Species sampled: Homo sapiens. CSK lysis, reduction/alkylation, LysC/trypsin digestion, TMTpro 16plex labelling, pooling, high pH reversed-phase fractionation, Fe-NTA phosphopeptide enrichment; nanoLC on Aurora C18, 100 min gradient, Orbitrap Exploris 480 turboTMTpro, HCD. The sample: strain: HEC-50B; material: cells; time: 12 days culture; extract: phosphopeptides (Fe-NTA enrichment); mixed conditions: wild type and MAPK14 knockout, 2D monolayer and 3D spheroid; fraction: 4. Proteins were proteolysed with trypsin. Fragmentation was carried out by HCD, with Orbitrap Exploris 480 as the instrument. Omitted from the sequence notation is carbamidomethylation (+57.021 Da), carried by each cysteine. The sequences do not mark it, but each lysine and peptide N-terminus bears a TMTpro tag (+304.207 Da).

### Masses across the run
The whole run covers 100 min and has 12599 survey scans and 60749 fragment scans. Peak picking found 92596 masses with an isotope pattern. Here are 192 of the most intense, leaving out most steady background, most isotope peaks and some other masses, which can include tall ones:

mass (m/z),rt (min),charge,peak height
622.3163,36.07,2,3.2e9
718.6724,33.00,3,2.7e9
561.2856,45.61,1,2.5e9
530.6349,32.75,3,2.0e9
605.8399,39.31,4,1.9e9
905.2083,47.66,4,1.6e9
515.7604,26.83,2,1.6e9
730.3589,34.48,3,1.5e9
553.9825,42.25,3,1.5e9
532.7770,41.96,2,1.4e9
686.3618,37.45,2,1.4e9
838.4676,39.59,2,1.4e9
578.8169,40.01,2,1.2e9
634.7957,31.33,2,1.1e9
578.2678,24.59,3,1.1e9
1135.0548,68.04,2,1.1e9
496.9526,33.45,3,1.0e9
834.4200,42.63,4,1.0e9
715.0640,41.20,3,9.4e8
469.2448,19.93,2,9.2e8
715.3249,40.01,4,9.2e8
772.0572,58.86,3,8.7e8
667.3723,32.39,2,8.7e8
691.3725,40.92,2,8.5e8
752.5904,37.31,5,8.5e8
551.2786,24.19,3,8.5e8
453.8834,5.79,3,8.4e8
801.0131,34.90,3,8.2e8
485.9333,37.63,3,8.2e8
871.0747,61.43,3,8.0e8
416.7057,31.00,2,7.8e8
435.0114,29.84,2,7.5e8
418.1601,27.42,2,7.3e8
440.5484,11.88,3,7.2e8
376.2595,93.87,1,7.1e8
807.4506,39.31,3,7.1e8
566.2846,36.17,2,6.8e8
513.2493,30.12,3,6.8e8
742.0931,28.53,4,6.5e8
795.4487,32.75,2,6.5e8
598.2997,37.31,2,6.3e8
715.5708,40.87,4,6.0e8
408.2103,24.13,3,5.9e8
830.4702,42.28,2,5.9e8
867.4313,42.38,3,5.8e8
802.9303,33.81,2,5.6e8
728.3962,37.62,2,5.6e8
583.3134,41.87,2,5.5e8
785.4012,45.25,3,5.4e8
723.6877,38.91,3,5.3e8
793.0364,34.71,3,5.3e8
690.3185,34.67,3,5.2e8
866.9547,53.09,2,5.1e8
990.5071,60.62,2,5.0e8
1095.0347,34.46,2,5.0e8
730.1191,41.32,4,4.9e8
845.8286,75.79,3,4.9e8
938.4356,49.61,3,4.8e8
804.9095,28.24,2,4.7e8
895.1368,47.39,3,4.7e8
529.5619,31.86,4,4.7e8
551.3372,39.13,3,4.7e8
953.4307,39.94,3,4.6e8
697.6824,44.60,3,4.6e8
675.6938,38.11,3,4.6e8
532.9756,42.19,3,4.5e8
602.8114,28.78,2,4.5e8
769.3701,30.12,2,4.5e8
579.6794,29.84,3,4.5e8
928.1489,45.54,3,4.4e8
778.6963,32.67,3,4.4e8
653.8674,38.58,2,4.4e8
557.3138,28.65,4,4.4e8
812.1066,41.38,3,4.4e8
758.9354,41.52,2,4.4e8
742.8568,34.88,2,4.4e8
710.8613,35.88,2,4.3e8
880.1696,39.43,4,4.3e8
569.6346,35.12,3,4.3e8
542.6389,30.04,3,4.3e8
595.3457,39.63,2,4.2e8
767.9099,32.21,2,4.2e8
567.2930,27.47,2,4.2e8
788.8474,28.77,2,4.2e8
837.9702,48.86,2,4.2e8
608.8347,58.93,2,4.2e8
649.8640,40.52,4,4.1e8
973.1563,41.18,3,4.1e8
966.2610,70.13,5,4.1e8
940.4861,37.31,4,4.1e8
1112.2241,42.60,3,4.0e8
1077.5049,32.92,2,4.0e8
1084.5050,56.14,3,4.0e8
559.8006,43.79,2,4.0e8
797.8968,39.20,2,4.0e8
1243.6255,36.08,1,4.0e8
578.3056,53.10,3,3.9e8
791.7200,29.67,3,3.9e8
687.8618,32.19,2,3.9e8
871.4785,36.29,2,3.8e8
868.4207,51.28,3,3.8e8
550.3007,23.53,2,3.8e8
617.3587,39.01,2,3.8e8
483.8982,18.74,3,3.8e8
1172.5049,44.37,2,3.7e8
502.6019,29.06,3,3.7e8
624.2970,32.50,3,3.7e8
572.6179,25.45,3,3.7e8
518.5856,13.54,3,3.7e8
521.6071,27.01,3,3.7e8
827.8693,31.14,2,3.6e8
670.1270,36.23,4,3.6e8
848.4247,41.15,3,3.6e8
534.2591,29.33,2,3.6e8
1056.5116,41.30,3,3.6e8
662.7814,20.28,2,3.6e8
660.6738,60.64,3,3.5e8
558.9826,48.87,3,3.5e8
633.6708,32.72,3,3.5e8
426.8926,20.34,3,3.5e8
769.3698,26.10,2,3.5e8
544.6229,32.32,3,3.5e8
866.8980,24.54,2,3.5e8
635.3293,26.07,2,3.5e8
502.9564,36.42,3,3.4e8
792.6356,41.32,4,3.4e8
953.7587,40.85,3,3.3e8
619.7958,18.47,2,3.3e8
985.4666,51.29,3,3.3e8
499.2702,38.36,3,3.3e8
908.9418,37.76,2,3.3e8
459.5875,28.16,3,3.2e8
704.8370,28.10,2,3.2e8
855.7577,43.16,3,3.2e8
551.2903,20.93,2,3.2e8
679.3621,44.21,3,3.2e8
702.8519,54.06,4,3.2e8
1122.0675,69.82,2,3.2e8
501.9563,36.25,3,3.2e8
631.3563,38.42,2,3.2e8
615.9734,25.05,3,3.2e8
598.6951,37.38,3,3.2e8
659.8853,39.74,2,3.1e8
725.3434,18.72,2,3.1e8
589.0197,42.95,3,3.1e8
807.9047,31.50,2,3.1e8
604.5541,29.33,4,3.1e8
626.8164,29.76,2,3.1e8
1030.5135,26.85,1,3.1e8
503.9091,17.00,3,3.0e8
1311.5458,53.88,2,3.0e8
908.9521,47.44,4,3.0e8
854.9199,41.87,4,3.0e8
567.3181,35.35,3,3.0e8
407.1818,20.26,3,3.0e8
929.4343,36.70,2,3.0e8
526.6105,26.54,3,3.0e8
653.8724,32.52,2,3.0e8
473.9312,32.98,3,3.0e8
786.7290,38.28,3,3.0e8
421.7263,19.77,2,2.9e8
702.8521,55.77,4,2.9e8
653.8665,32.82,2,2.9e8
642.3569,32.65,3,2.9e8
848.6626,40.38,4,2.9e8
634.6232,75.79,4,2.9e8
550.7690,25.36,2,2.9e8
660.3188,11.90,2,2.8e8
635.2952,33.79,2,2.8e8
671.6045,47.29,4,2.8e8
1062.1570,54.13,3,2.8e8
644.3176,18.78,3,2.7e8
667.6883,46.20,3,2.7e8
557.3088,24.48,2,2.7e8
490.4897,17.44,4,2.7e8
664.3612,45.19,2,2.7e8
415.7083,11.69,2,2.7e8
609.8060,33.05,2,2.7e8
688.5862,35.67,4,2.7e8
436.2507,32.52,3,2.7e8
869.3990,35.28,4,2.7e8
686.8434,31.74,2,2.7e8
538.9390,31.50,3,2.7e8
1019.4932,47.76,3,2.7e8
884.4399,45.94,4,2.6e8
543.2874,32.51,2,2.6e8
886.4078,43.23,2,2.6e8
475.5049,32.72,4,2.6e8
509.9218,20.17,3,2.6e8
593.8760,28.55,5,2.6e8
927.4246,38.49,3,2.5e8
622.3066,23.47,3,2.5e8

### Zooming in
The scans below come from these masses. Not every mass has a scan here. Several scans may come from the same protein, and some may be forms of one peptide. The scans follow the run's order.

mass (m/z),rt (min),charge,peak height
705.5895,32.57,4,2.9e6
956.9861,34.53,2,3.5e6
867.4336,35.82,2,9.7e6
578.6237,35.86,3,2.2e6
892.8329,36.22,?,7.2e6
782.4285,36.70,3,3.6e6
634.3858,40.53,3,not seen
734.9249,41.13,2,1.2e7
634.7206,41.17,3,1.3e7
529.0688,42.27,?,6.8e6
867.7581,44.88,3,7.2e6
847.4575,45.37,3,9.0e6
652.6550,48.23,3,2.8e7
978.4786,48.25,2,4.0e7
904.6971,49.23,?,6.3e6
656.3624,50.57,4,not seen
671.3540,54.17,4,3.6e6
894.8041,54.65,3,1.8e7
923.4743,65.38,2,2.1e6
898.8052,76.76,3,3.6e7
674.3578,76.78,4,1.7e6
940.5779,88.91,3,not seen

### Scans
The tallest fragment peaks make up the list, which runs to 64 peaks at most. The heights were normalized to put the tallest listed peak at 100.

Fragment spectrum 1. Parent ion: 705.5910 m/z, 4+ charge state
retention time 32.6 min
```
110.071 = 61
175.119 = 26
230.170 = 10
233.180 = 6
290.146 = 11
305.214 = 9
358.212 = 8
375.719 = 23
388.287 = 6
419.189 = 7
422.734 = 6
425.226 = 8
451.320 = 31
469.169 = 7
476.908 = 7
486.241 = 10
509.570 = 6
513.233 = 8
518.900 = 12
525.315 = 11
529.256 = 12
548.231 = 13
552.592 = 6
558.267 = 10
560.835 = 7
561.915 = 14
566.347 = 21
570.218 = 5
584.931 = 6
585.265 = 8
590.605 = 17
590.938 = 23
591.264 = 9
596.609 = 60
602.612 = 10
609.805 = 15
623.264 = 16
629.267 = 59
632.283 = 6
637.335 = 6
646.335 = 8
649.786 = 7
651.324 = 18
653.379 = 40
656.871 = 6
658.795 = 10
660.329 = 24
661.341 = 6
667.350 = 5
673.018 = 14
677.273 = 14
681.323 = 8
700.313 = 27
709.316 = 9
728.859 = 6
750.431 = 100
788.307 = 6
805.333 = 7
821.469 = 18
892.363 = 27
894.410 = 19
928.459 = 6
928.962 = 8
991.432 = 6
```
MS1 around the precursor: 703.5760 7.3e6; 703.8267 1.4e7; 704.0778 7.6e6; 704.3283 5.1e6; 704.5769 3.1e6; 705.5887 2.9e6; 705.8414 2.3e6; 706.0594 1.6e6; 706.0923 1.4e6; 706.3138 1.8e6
Fragment annotation: 110.071 = Imm-H | 305.214 = cleaved tag | 358.212 = b4-H3PO4^2 | 375.719 = y4^2 | 422.734 = b5-H3PO4^2 | 451.320 = y1 | 469.169 = internal HESD | 518.900 = b11^3 | 561.915 = b12^3 | 566.347 = y2 | 585.265 = b8-H2O^2 | 609.805 = b9-H3PO4^2 | 629.267 = b14^3 | 649.786 = b9-H2O^2 | 653.379 = y3 | 658.795 = b9^2 | 660.329 = b10-H3PO4^2 | 700.313 = b10-H2O^2 | 709.316 = b10^2 | 728.859 = b11-H3PO4^2 | 750.431 = y4 | 821.469 = y5 | 894.410 = b14-H3PO4^2 | 991.432 = b15-NH3^2
Interpretation: QRGS(ph)ETGSETHESDLAPSDK
Match confidence: 95%
Lower-ranked matches: nothing close
Source protein: Protein PRRC2A (PRRC2A, P48634)

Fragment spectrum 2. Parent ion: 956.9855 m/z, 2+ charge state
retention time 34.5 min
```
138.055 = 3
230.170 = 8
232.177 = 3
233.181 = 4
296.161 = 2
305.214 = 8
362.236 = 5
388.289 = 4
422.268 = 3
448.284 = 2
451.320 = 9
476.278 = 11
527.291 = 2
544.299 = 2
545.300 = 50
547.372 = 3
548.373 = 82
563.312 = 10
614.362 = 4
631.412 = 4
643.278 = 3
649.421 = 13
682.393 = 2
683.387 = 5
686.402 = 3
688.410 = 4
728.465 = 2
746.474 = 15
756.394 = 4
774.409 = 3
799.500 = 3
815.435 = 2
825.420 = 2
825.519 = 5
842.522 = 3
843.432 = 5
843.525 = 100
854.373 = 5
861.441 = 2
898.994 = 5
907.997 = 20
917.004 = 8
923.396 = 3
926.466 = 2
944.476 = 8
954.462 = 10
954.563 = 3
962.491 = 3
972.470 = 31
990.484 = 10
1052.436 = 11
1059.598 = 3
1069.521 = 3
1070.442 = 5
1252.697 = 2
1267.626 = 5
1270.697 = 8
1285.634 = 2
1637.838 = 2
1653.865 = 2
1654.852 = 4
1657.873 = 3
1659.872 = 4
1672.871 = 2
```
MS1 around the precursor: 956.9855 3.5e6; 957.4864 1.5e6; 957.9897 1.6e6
Fragment annotation: 296.161 = internal PPT | 305.214 = cleaved tag | 362.236 = b1 | 448.284 = a2 | 451.320 = y1 | 476.278 = b2 | 545.300 = b3-H3PO4 | 548.373 = y2 | 631.412 = y3-H2O | 643.278 = b3 | 649.421 = y3 | 728.465 = y4-H2O | 746.474 = y4 | 756.394 = b5-H3PO4 | 825.519 = y5-H2O | 843.432 = b6-H3PO4 | 843.525 = y5 | 854.373 = b5 | 907.997 = p-H3PO4^2 | 923.396 = b6-H2O | 954.563 = y6-H2O | 972.470 = b7-H3PO4 | 1052.436 = b7-H2O | 1059.598 = y7 | 1069.521 = b8-H3PO4 | 1070.442 = b7 | 1252.697 = y9-H2O | 1267.626 = b10-H3PO4 | 1270.697 = y9
Interpretation: GNS(ph)PNSEPPTPK
Match confidence: 99%
Lower-ranked matches: nothing close
Source protein: Protein PRRC2A (PRRC2A, P48634)

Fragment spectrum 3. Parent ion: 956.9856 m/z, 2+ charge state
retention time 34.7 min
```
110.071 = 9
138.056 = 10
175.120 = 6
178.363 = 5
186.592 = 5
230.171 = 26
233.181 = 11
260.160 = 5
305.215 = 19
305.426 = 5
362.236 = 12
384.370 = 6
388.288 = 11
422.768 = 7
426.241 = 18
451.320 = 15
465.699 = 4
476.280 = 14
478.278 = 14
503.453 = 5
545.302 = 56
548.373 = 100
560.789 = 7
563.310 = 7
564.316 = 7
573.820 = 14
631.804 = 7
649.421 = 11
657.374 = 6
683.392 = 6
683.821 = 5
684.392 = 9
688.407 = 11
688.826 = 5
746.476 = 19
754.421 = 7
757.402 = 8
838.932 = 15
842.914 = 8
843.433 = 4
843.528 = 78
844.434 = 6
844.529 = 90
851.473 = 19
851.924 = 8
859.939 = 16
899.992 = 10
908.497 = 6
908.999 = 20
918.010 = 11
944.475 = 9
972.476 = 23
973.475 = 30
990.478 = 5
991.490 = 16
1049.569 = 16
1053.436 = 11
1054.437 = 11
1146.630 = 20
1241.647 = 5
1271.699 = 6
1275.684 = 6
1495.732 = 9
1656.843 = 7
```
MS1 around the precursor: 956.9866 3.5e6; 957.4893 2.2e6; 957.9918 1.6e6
Same precursor as scan 2 and at about the same time. Recurring here: that scan's b1, b2, y1, y2, y3, y4 and y5.
Fragment annotation: 305.215 = cleaved tag | 362.236 = b1 | 451.320 = y1 | 476.280 = b2 | 478.278 = y6-NH3^2 | 545.302 = b3-H3PO4 | 548.373 = y2 | 649.421 = y3 | 746.476 = y4 | 843.433 = b6-H3PO4 | 843.528 = y5 | 972.476 = b7-H3PO4
Interpretation: GNS(ph)PNSEPPTPK
Match confidence: 75%
Lower-ranked matches: GNSPNS(ph)EPPTPK (25%)
The fragments leave the site open.
Source protein: Protein PRRC2A (PRRC2A, P48634)

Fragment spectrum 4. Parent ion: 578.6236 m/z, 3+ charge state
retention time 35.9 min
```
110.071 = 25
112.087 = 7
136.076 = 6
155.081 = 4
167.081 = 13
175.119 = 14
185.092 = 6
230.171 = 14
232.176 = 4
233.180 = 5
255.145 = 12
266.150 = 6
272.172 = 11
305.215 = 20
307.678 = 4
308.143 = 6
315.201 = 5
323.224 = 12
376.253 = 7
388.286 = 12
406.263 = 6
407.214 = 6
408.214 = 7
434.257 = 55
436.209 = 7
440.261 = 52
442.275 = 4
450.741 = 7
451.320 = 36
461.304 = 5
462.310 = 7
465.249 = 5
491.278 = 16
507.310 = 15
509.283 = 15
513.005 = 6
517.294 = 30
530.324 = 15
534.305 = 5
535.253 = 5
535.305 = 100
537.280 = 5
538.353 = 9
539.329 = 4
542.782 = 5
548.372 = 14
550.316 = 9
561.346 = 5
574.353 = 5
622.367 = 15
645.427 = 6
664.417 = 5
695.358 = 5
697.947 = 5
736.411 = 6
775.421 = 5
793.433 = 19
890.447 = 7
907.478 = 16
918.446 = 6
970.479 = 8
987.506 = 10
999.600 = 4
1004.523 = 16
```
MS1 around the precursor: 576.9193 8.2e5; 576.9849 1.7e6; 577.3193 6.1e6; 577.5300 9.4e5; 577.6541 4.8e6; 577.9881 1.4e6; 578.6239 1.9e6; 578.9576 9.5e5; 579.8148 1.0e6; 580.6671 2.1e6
Fragment annotation: 112.087 = Imm-R-NH3 | 175.119 = y1 | 255.145 = y2-NH3 | 266.150 = internal PAP | 272.172 = y2 | 305.215 = cleaved tag | 406.263 = a1 | 434.257 = b1 | 440.261 = y4 | 507.310 = a2 | 509.283 = y5-H3PO4 | 517.294 = b2-H2O | 535.305 = b2 | 622.367 = y6-H3PO4 | 736.411 = y7-H3PO4 | 793.433 = y8-H3PO4 | 907.478 = y9-H3PO4 | 1004.523 = y10-H3PO4
Interpretation: ETPPNGNLS(ph)PAPR
Match confidence: 99%
Lower-ranked matches: nothing close
Source protein: Protein PRRC2A (PRRC2A, P48634)

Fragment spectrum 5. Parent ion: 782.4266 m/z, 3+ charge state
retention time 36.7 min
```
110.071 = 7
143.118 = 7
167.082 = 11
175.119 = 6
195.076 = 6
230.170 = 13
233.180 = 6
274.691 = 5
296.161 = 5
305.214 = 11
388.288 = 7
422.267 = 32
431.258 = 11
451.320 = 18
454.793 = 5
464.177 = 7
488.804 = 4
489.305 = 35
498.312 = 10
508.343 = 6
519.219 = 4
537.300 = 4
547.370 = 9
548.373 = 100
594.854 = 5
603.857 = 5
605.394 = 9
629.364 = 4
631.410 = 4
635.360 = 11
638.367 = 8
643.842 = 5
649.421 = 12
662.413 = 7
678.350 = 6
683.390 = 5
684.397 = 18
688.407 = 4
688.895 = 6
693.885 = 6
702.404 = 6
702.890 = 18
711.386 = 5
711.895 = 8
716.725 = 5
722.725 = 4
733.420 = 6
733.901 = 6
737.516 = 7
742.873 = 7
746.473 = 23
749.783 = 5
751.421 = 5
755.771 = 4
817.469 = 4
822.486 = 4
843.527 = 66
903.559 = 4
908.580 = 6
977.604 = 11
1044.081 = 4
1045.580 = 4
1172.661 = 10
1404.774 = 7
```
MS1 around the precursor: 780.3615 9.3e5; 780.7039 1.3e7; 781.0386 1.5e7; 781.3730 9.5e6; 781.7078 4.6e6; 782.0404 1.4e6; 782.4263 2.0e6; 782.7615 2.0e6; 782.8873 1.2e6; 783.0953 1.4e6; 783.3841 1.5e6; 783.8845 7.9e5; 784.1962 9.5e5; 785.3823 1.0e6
Relative to scan 2, this peptide measures about 432.30 Da heavier. Shared peaks include that scan's y1, y2, y3, y4 and y5. Shifted by that mass: that scan's b2 to 908.580 (b3 here).
Fragment annotation: 274.691 = y2^2 | 296.161 = internal PPT | 305.214 = cleaved tag | 422.267 = y5^2 | 451.320 = y1 | 454.793 = b3^2 | 489.305 = b4-H3PO4^2 | 548.373 = y2 | 594.854 = b6-H3PO4^2 | 631.410 = y3-H2O | 638.367 = b7-H3PO4^2 | 643.842 = b6^2 | 649.421 = y3 | 678.350 = b7-H2O^2 | 702.890 = b8-H3PO4^2 | 737.516 = b1 | 742.873 = b8-H2O^2 | 746.473 = y4 | 751.421 = b9-H3PO4^2 | 843.527 = y5 | 908.580 = b3 | 977.604 = b4-H3PO4 | 1404.774 = b8-H3PO4
Interpretation: KGNS(ph)PNSEPPTPK
Match confidence: 98%
Lower-ranked matches: nothing close
Source protein: Protein PRRC2A (PRRC2A, P48634)

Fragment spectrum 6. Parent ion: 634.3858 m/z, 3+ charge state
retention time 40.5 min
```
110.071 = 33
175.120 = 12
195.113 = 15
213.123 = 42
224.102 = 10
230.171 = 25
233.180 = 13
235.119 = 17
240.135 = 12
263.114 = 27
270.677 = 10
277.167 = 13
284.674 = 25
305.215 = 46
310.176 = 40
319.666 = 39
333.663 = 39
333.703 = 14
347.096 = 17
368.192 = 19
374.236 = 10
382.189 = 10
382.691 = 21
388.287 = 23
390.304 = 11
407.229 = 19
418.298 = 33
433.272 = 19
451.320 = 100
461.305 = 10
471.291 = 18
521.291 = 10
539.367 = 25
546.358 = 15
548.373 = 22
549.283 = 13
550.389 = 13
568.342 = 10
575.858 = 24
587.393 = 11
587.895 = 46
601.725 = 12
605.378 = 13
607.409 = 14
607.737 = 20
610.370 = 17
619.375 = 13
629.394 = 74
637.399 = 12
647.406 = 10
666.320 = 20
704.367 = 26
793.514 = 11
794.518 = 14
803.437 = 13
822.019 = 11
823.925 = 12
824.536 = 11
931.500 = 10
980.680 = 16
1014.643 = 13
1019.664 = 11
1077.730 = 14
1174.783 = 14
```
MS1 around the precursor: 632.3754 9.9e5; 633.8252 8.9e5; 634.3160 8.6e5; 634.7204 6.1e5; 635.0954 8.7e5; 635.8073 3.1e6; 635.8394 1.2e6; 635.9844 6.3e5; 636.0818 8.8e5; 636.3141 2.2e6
Fragment annotation: 305.215 = cleaved tag | 390.304 = a1 | 418.298 = b1 | 451.320 = y1 | 539.367 = y4^2 | 546.358 = b2 | 587.895 = y5^2 | 601.725 = p-H3PO4^3 | 629.394 = b3-H3PO4 | 980.680 = y3 | 1077.730 = y4 | 1174.783 = y5
Interpretation: IQT(ph)PPPKK
Match confidence: 99%
Lower-ranked matches: nothing close
Source protein: Protein PRRC2A (PRRC2A, P48634)

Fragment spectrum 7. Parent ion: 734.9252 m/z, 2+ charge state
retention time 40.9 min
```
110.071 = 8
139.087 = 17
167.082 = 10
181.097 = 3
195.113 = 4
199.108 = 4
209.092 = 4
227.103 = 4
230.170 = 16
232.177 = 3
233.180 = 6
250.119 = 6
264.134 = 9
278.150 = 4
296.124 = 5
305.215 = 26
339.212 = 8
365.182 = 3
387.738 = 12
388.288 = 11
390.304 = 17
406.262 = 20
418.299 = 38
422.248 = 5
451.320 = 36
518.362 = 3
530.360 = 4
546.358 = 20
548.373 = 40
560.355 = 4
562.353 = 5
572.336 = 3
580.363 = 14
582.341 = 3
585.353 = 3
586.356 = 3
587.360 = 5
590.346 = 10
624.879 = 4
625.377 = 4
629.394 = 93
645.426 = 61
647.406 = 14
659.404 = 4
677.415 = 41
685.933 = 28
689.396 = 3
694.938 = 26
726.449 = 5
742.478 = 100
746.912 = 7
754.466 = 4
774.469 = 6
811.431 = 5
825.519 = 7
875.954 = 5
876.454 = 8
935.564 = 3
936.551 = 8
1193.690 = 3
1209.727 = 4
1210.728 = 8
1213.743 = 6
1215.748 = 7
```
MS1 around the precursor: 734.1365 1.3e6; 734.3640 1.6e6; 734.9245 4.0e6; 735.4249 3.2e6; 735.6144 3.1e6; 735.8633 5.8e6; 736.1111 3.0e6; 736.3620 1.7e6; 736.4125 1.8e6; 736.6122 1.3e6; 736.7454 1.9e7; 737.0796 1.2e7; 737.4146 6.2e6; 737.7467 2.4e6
Compared with scan 6, the neutral mass is about 432.30 Da lighter. Shared peaks include scan 6's b1, b2 and y1. Moved by the same mass: that scan's y3 to 548.373 (y2 here), y4 to 645.426 (y3 here), y5 to 742.478 (y4 here).
Fragment annotation: 195.113 = internal PP | 305.215 = cleaved tag | 390.304 = a1 | 418.299 = b1 | 451.320 = y1 | 518.362 = a2 | 530.360 = y2-H2O | 546.358 = b2 | 548.373 = y2 | 629.394 = b3-H3PO4 | 645.426 = y3 | 685.933 = p-H3PO4^2 | 726.449 = b4-H3PO4 | 742.478 = y4 | 825.519 = y5-H3PO4
Interpretation: IQT(ph)PPPK
Match confidence: 99%
Lower-ranked matches: nothing close
Source protein: Protein PRRC2A (PRRC2A, P48634)

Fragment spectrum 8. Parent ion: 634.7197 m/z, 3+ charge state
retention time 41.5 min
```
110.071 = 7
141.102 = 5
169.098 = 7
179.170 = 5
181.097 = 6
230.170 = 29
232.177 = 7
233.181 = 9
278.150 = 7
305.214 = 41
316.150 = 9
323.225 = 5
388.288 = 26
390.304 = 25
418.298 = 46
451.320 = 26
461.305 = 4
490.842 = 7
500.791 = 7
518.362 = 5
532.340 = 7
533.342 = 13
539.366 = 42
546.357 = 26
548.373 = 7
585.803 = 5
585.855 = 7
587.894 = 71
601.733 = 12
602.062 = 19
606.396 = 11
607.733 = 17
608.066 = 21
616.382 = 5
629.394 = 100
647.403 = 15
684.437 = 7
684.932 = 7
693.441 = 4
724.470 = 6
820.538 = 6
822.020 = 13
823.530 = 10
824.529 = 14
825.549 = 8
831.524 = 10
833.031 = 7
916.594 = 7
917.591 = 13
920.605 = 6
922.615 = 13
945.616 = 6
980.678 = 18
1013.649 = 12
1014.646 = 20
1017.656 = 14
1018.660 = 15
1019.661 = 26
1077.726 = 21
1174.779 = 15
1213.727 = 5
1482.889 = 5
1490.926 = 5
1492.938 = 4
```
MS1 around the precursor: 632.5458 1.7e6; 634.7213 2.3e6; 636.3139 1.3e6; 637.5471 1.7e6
Fragment annotation: 305.214 = cleaved tag | 390.304 = a1 | 418.298 = b1 | 451.320 = y1 | 490.842 = y3^2 | 518.362 = a2 | 539.366 = y4^2 | 546.357 = b2 | 587.894 = y5^2 | 601.733 = p-H3PO4^3 | 602.062 = p-H3PO4^3 13C | 629.394 = b3-H3PO4 | 693.441 = y7-H3PO4^2 | 724.470 = internal PPPK | 980.678 = y3 | 1077.726 = y4 | 1174.779 = y5
Interpretation: IQT(ph)PPPKK picked at isotope +1
Match confidence: 99%
Lower-ranked matches: nothing close
Source protein: Protein PRRC2A (PRRC2A, P48634)

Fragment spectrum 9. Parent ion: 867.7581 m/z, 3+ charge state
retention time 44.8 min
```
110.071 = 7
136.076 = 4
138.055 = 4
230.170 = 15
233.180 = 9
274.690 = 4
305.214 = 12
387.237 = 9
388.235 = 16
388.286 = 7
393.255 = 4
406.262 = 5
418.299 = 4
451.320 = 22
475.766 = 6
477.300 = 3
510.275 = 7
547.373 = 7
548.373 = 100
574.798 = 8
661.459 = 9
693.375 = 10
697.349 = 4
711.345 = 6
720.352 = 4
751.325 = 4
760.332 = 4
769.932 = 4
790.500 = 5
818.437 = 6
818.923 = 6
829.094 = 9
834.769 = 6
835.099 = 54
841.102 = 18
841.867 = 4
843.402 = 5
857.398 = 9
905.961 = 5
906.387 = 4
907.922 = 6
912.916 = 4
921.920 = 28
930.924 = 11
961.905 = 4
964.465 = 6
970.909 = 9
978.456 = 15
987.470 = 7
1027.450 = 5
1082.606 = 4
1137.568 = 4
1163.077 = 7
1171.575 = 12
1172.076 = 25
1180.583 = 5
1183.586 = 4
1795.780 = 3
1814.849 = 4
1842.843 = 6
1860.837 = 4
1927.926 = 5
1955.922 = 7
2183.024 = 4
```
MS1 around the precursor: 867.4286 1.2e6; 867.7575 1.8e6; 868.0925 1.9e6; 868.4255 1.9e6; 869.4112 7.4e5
Fragment annotation: 136.076 = Imm-Y | 274.690 = y2^2 | 305.214 = cleaved tag | 387.237 = y4-NH3^2 | 406.262 = b1 | 451.320 = y1 | 475.766 = b6^2 | 477.300 = b2 | 510.275 = b7-H3PO4^2 | 548.373 = y2 | 574.798 = b8-H3PO4^2 | 661.459 = y3 | 693.375 = b4 | 711.345 = b11-H3PO4^2 | 751.325 = b11-H2O^2 | 760.332 = b11^2 | 790.500 = y4 | 835.099 = p-H3PO4^3 | 841.867 = b12^2 | 857.398 = b13-H3PO4^2 | 905.961 = y13-H3PO4^2 | 906.387 = b13^2 | 921.920 = b14-H3PO4^2 | 961.905 = b14-H2O^2 | 970.909 = b14^2 | 978.456 = b15-H3PO4^2 | 1027.450 = b15^2 | 1082.606 = y6 | 1842.843 = b14-H3PO4 | 1955.922 = b15-H3PO4
Interpretation: TASETRS(ph)EGSEYEEIPK
Match confidence: 95%
Lower-ranked matches: nothing close
Source protein: Protein PRRC2A (PRRC2A, P48634)

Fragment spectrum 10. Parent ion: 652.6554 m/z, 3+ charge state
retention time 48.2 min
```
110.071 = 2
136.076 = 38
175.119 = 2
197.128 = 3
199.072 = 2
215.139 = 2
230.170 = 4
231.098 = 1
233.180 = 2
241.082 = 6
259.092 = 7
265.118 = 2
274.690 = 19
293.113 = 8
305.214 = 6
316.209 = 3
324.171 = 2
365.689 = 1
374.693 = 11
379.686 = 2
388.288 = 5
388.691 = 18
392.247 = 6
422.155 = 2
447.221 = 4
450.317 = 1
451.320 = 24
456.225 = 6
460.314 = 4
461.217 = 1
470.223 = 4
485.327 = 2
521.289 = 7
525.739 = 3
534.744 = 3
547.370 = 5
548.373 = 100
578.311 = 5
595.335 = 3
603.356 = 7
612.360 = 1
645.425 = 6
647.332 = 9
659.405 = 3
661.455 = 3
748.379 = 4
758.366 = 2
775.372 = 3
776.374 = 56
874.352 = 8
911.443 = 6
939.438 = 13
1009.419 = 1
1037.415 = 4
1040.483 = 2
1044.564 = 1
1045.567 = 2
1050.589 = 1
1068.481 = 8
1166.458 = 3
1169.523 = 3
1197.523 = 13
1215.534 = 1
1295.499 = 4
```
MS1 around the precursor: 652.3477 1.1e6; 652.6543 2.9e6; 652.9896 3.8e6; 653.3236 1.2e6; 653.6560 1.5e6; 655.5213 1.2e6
Compared with scan 9, this peptide measures about 645.31 Da lighter. The peaks in common include that scan's y1, y2, y2^2 and y3.
Fragment annotation: 136.076 = Imm-Y | 231.098 = internal EE-CO | 241.082 = internal EE-H2O | 259.092 = internal EE | 265.118 = internal EY-CO | 274.690 = y2^2 | 293.113 = internal EY | 305.214 = cleaved tag | 392.247 = b1 | 422.155 = internal EYE | 451.320 = y1 | 521.289 = b2 | 548.373 = y2 | 578.311 = b3 | 647.332 = b4-H3PO4 | 661.455 = y3 | 776.374 = b5-H3PO4 | 874.352 = b5 | 939.438 = b6-H3PO4 | 1009.419 = a6 | 1037.415 = b6 | 1068.481 = b7-H3PO4 | 1166.458 = b7 | 1197.523 = b8-H3PO4 | 1295.499 = b8
Interpretation: SEGS(ph)EYEEIPK
Match confidence: 99%
Lower-ranked matches: nothing close
Source protein: Protein PRRC2A (PRRC2A, P48634) (or a close relative)

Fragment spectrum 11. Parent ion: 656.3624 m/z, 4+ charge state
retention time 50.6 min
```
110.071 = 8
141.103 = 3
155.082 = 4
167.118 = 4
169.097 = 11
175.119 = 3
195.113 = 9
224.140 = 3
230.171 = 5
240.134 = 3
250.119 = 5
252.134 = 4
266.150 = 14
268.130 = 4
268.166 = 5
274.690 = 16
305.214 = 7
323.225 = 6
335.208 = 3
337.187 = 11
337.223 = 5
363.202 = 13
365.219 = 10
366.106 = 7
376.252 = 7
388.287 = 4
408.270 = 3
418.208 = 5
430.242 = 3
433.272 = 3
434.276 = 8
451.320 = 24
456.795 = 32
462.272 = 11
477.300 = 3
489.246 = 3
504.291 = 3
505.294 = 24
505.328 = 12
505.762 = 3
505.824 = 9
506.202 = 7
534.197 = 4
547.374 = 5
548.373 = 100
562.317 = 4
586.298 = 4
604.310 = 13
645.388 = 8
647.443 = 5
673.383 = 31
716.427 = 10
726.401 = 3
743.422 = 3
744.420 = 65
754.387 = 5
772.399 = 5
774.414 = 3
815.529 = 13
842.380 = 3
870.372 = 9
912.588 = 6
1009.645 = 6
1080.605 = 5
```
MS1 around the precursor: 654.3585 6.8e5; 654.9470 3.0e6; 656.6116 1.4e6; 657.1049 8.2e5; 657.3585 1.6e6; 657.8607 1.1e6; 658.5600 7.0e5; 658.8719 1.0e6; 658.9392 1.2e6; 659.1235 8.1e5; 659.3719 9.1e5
Fragment annotation: 141.103 = internal PA-CO | 167.118 = internal PP-CO | 169.097 = internal PA | 195.113 = internal PP | 240.134 = internal PAA | 266.150 = internal APP | 268.166 = internal PAV | 274.690 = y2^2 | 305.214 = cleaved tag | 337.187 = internal PAAP | 363.202 = internal PAPP | 365.219 = internal PPAV | 366.106 = internal PST(ph) | 376.252 = b1 | 408.270 = y5^2 | 451.320 = y1 | 456.795 = y6^2 | 462.272 = internal PPPAV | 477.300 = a2 | 505.294 = b2 | 534.197 = internal PST(ph)PA | 548.373 = y2 | 645.388 = a4 | 647.443 = y3 | 673.383 = b4 | 716.427 = a5 | 744.420 = b5 | 815.529 = y5 | 912.588 = y6 | 1009.645 = y7 | 1080.605 = b9
Interpretation: AEPAAPPAAPST(ph)PAPPPAVPK
Match confidence: 70%
Lower-ranked matches: AEPAAPPAAPS(ph)TPAPPPAVPK (30%)
The fragments leave the site open.
Source protein: Protein PRRC2A (PRRC2A, P48634)

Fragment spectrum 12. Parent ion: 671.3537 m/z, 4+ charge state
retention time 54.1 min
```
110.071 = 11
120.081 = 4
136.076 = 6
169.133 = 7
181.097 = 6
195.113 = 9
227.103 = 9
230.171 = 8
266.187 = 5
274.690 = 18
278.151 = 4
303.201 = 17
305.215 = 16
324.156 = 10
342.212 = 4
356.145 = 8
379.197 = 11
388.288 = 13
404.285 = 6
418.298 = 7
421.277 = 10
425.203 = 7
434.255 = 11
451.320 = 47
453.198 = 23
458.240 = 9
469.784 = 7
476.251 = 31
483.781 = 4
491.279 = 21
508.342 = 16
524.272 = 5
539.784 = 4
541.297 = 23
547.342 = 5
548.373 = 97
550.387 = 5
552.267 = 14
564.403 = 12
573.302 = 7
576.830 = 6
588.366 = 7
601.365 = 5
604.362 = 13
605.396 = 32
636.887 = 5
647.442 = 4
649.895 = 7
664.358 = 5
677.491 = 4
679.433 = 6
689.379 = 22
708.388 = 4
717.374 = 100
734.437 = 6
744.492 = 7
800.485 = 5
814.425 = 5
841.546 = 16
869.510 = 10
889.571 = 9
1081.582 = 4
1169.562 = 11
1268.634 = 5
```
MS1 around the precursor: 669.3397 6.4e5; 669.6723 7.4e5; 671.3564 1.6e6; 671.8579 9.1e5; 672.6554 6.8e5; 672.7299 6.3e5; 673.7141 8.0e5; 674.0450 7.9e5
Fragment annotation: 195.113 = internal PP | 227.103 = internal PE | 274.690 = y2^2 | 305.215 = cleaved tag | 324.156 = internal PEP | 356.145 = internal PEE | 421.277 = y5^2 | 434.255 = b1 | 451.320 = y1 | 453.198 = internal EPPE | 491.279 = b2 | 548.373 = y2 | 552.267 = internal PPEEV | 647.442 = y3 | 689.379 = a4 | 717.374 = b4 | 744.492 = y4 | 814.425 = b5 | 841.546 = y5 | 1169.562 = b8 | 1268.634 = b9
Interpretation: EGPEPPEEVPPPTT(ph)PPVPK
Match confidence: 75%
Lower-ranked matches: EGPEPPEEVPPPT(ph)TPPVPK (25%)
The fragments leave the site open.
Source protein: Protein PRRC2A (PRRC2A, P48634)

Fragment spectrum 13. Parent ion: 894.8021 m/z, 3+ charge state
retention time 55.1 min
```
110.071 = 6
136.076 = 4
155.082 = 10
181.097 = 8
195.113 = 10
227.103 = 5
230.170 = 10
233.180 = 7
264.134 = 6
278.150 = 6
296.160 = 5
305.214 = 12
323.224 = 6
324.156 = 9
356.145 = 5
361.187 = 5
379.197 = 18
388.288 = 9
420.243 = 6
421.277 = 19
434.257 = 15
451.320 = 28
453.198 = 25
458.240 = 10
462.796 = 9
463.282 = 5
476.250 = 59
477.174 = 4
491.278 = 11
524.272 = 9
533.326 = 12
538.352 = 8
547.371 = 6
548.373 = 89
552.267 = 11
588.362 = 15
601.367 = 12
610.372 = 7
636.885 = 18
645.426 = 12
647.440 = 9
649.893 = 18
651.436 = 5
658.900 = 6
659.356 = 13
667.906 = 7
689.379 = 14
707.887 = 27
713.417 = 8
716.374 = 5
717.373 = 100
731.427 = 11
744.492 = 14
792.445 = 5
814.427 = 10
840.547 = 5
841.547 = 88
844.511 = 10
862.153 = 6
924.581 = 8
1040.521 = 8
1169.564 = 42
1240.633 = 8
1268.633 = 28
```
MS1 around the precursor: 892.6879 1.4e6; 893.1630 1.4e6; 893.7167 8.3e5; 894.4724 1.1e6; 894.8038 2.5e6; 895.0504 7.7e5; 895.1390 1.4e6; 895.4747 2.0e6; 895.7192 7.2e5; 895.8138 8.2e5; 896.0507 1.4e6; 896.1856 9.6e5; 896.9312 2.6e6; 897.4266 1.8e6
Fragment annotation: 155.082 = internal GP | 195.113 = internal PP | 227.103 = internal PE | 278.150 = internal PPT-H2O | 296.160 = internal PPT | 305.214 = cleaved tag | 324.156 = internal PEP | 356.145 = internal PEE | 421.277 = y5^2 | 434.257 = b1 | 451.320 = y1 | 453.198 = internal EPPE | 462.796 = y6-H3PO4^2 | 463.282 = a2 | 477.174 = internal PPTT(ph) | 491.278 = b2 | 548.373 = y2 | 552.267 = internal PPEEV | 610.372 = y9-H3PO4^2 | 647.440 = y3 | 658.900 = y10-H3PO4^2 | 659.356 = y9^2 | 689.379 = a4 | 707.887 = y10^2 | 717.373 = b4 | 744.492 = y4 | 814.427 = b5 | 841.547 = y5 | 924.581 = y6-H3PO4 | 1040.521 = b7 | 1169.564 = b8 | 1240.633 = a9 | 1268.633 = b9
Interpretation: EGPEPPEEVPPPTT(ph)PPVPK
Match confidence: 95%
Lower-ranked matches: nothing close
Source protein: Protein PRRC2A (PRRC2A, P48634)

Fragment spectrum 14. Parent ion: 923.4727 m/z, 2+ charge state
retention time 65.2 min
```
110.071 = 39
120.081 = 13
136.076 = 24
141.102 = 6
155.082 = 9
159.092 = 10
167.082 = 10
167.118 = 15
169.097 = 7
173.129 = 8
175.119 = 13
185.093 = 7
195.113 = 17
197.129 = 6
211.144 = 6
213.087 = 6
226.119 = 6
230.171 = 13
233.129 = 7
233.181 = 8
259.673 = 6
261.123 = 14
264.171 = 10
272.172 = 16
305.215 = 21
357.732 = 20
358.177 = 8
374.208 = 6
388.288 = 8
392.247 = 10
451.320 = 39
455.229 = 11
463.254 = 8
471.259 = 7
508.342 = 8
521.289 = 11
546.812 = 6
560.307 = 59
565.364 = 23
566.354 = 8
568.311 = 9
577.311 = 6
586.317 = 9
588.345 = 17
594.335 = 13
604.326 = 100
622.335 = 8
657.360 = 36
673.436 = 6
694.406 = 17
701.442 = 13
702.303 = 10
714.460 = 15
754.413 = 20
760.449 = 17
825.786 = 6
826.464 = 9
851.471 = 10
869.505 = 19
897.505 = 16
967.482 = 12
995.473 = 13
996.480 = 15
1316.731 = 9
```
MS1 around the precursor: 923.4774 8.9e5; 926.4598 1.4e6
Fragment annotation: 136.076 = Imm-Y | 305.215 = cleaved tag | 358.177 = internal PPY | 374.208 = internal PYL | 392.247 = b1 | 455.229 = internal PPPY | 463.254 = y4 | 471.259 = internal PPYL | 521.289 = b2 | 560.307 = y5 | 568.311 = internal PPPYL | 604.326 = b3-H3PO4 | 657.360 = y6 | 702.303 = b3 | 754.413 = y7 | 851.471 = y8 | 897.505 = b6-H3PO4 | 967.482 = a6 | 995.473 = b6 | 996.480 = b6 13C
Interpretation: SET(ph)PPVPPPPPYLA
Match confidence: 99%
Lower-ranked matches: nothing close
Source protein: Protein PRRC2A (PRRC2A, P48634)

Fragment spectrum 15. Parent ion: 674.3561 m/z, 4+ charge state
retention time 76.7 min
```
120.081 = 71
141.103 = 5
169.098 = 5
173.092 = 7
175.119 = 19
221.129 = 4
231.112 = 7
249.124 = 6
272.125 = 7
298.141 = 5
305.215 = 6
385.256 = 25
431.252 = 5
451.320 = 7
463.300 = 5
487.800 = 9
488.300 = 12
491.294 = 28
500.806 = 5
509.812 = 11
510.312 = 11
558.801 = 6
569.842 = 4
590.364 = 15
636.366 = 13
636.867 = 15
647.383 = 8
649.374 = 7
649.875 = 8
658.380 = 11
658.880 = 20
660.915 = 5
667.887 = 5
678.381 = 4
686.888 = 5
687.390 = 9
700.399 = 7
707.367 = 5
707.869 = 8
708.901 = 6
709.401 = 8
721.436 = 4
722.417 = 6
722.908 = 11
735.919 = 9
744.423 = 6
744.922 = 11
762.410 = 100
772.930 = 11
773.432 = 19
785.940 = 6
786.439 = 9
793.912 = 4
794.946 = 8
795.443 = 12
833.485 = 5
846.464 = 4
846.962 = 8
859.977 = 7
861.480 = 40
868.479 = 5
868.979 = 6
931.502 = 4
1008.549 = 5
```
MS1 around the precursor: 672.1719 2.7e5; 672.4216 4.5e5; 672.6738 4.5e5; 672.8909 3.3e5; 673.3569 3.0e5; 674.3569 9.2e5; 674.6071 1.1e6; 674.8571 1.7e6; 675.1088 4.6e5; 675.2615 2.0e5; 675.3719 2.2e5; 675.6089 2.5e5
Fragment annotation: 120.081 = Imm-F | 141.103 = internal PA-CO | 169.098 = internal PA | 173.092 = internal TA | 175.119 = y1 | 221.129 = internal FT-CO | 231.112 = internal FT-H2O | 249.124 = internal FT | 272.125 = internal VGD | 298.141 = internal PAE | 305.215 = cleaved tag | 385.256 = y3 | 463.300 = a1 | 491.294 = b1 | 509.812 = y9-H3PO4^2 | 510.312 = y9-H3PO4^2 13C | 558.801 = y9^2 | 590.364 = b2 | 647.383 = b3 | 658.380 = y12-H3PO4^2 | 707.367 = y12^2 | 707.869 = y12^2 13C | 708.901 = y13-H3PO4^2 | 709.401 = y13-H3PO4^2 13C | 744.423 = y14-H3PO4^2 | 762.410 = b4 | 794.946 = y15-H3PO4^2 | 795.443 = y15-H3PO4^2 13C | 833.485 = a5 | 861.480 = b5 | 868.479 = y16-H3PO4^2 | 868.979 = y16-H3PO4^2 13C | 1008.549 = b6
Interpretation: WVGDVFTATPAEPRPLTS(ph)PLR
Match confidence: 90%
Lower-ranked matches: WVGDVFTATPAEPRPLT(ph)SPLR (10%)
The fragments leave the site open.
Source protein: Protein PRRC2A (PRRC2A, P48634)

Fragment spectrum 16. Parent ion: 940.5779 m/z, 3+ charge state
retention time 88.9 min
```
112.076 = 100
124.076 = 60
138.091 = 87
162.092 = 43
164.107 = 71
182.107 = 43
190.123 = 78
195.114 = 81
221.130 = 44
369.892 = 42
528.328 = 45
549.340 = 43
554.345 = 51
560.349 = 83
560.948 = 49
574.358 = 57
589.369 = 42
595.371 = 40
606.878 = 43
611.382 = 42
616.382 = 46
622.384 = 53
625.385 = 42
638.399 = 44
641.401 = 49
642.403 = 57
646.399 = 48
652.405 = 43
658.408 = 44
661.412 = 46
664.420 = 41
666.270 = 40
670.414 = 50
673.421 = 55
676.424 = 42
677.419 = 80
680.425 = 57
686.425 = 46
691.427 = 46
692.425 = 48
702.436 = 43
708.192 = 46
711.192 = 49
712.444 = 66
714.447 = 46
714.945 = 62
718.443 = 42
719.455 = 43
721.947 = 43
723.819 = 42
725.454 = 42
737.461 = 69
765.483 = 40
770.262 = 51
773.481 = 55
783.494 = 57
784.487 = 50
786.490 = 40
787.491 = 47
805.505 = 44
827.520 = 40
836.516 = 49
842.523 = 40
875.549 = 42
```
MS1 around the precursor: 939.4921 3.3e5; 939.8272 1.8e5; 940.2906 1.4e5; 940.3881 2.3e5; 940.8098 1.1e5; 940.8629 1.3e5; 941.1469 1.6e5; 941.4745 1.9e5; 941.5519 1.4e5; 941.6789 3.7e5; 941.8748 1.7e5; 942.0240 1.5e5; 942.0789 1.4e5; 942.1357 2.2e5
Fragment annotation: 528.328 = b7^2 | 646.399 = b3 | 661.412 = y3-NH3 | 725.454 = b4-H2O | 842.523 = b5
Interpretation: LVEPVGRPSILKEDNLK
Match confidence: 25%
Lower-ranked matches: other (75%)
Source protein: Protein PRRC2A (PRRC2A, P48634), if the peptide is right

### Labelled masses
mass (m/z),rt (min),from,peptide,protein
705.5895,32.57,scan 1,QRGS(ph)ETGSETHESDLAPSDK,PRRC2A
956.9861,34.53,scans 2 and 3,GNS(ph)PNSEPPTPK,PRRC2A
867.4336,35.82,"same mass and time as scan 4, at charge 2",ETPPNGNLS(ph)PAPR,PRRC2A
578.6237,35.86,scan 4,ETPPNGNLS(ph)PAPR,PRRC2A
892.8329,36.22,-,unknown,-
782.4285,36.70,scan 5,KGNS(ph)PNSEPPTPK,PRRC2A
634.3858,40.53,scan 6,IQT(ph)PPPKK,PRRC2A
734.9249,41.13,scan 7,IQT(ph)PPPK,PRRC2A
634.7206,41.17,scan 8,IQT(ph)PPPKK picked at isotope +1,PRRC2A
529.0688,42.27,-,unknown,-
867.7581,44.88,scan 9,TASETRS(ph)EGSEYEEIPK,PRRC2A
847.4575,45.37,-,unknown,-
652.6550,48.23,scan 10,SEGS(ph)EYEEIPK,PRRC2A (or a close relative)
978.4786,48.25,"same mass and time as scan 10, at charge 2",SEGS(ph)EYEEIPK,PRRC2A (or a close relative)
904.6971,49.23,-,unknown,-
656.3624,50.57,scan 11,AEPAAPPAAPST(ph)PAPPPAVPK (site uncertain),PRRC2A
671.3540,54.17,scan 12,EGPEPPEEVPPPTT(ph)PPVPK (site uncertain),PRRC2A
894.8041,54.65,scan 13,EGPEPPEEVPPPTT(ph)PPVPK,PRRC2A
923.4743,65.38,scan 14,SET(ph)PPVPPPPPYLA,PRRC2A
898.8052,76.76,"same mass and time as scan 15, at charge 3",WVGDVFTATPAEPRPLTS(ph)PLR (site uncertain),PRRC2A
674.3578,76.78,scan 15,WVGDVFTATPAEPRPLTS(ph)PLR (site uncertain),PRRC2A
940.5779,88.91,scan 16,LVEPVGRPSILKEDNLK (only a guess),"PRRC2A, if the peptide is right"

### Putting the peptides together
- Scans 1, 2, 3, 4, 5, 6, 7, 8, 9, 10, 11, 12, 13, 14 and 15: 12 peptides of Protein PRRC2A (PRRC2A, P48634). These scans cover residues 377-389, 506-526, 597-615, 791-811, 823-836, 876-883, 996-1008, 1083-1099 and 1103-1122 of its 2157 residues. 1 of the peptides could also come from a close relative. Scan 16 may belong here too.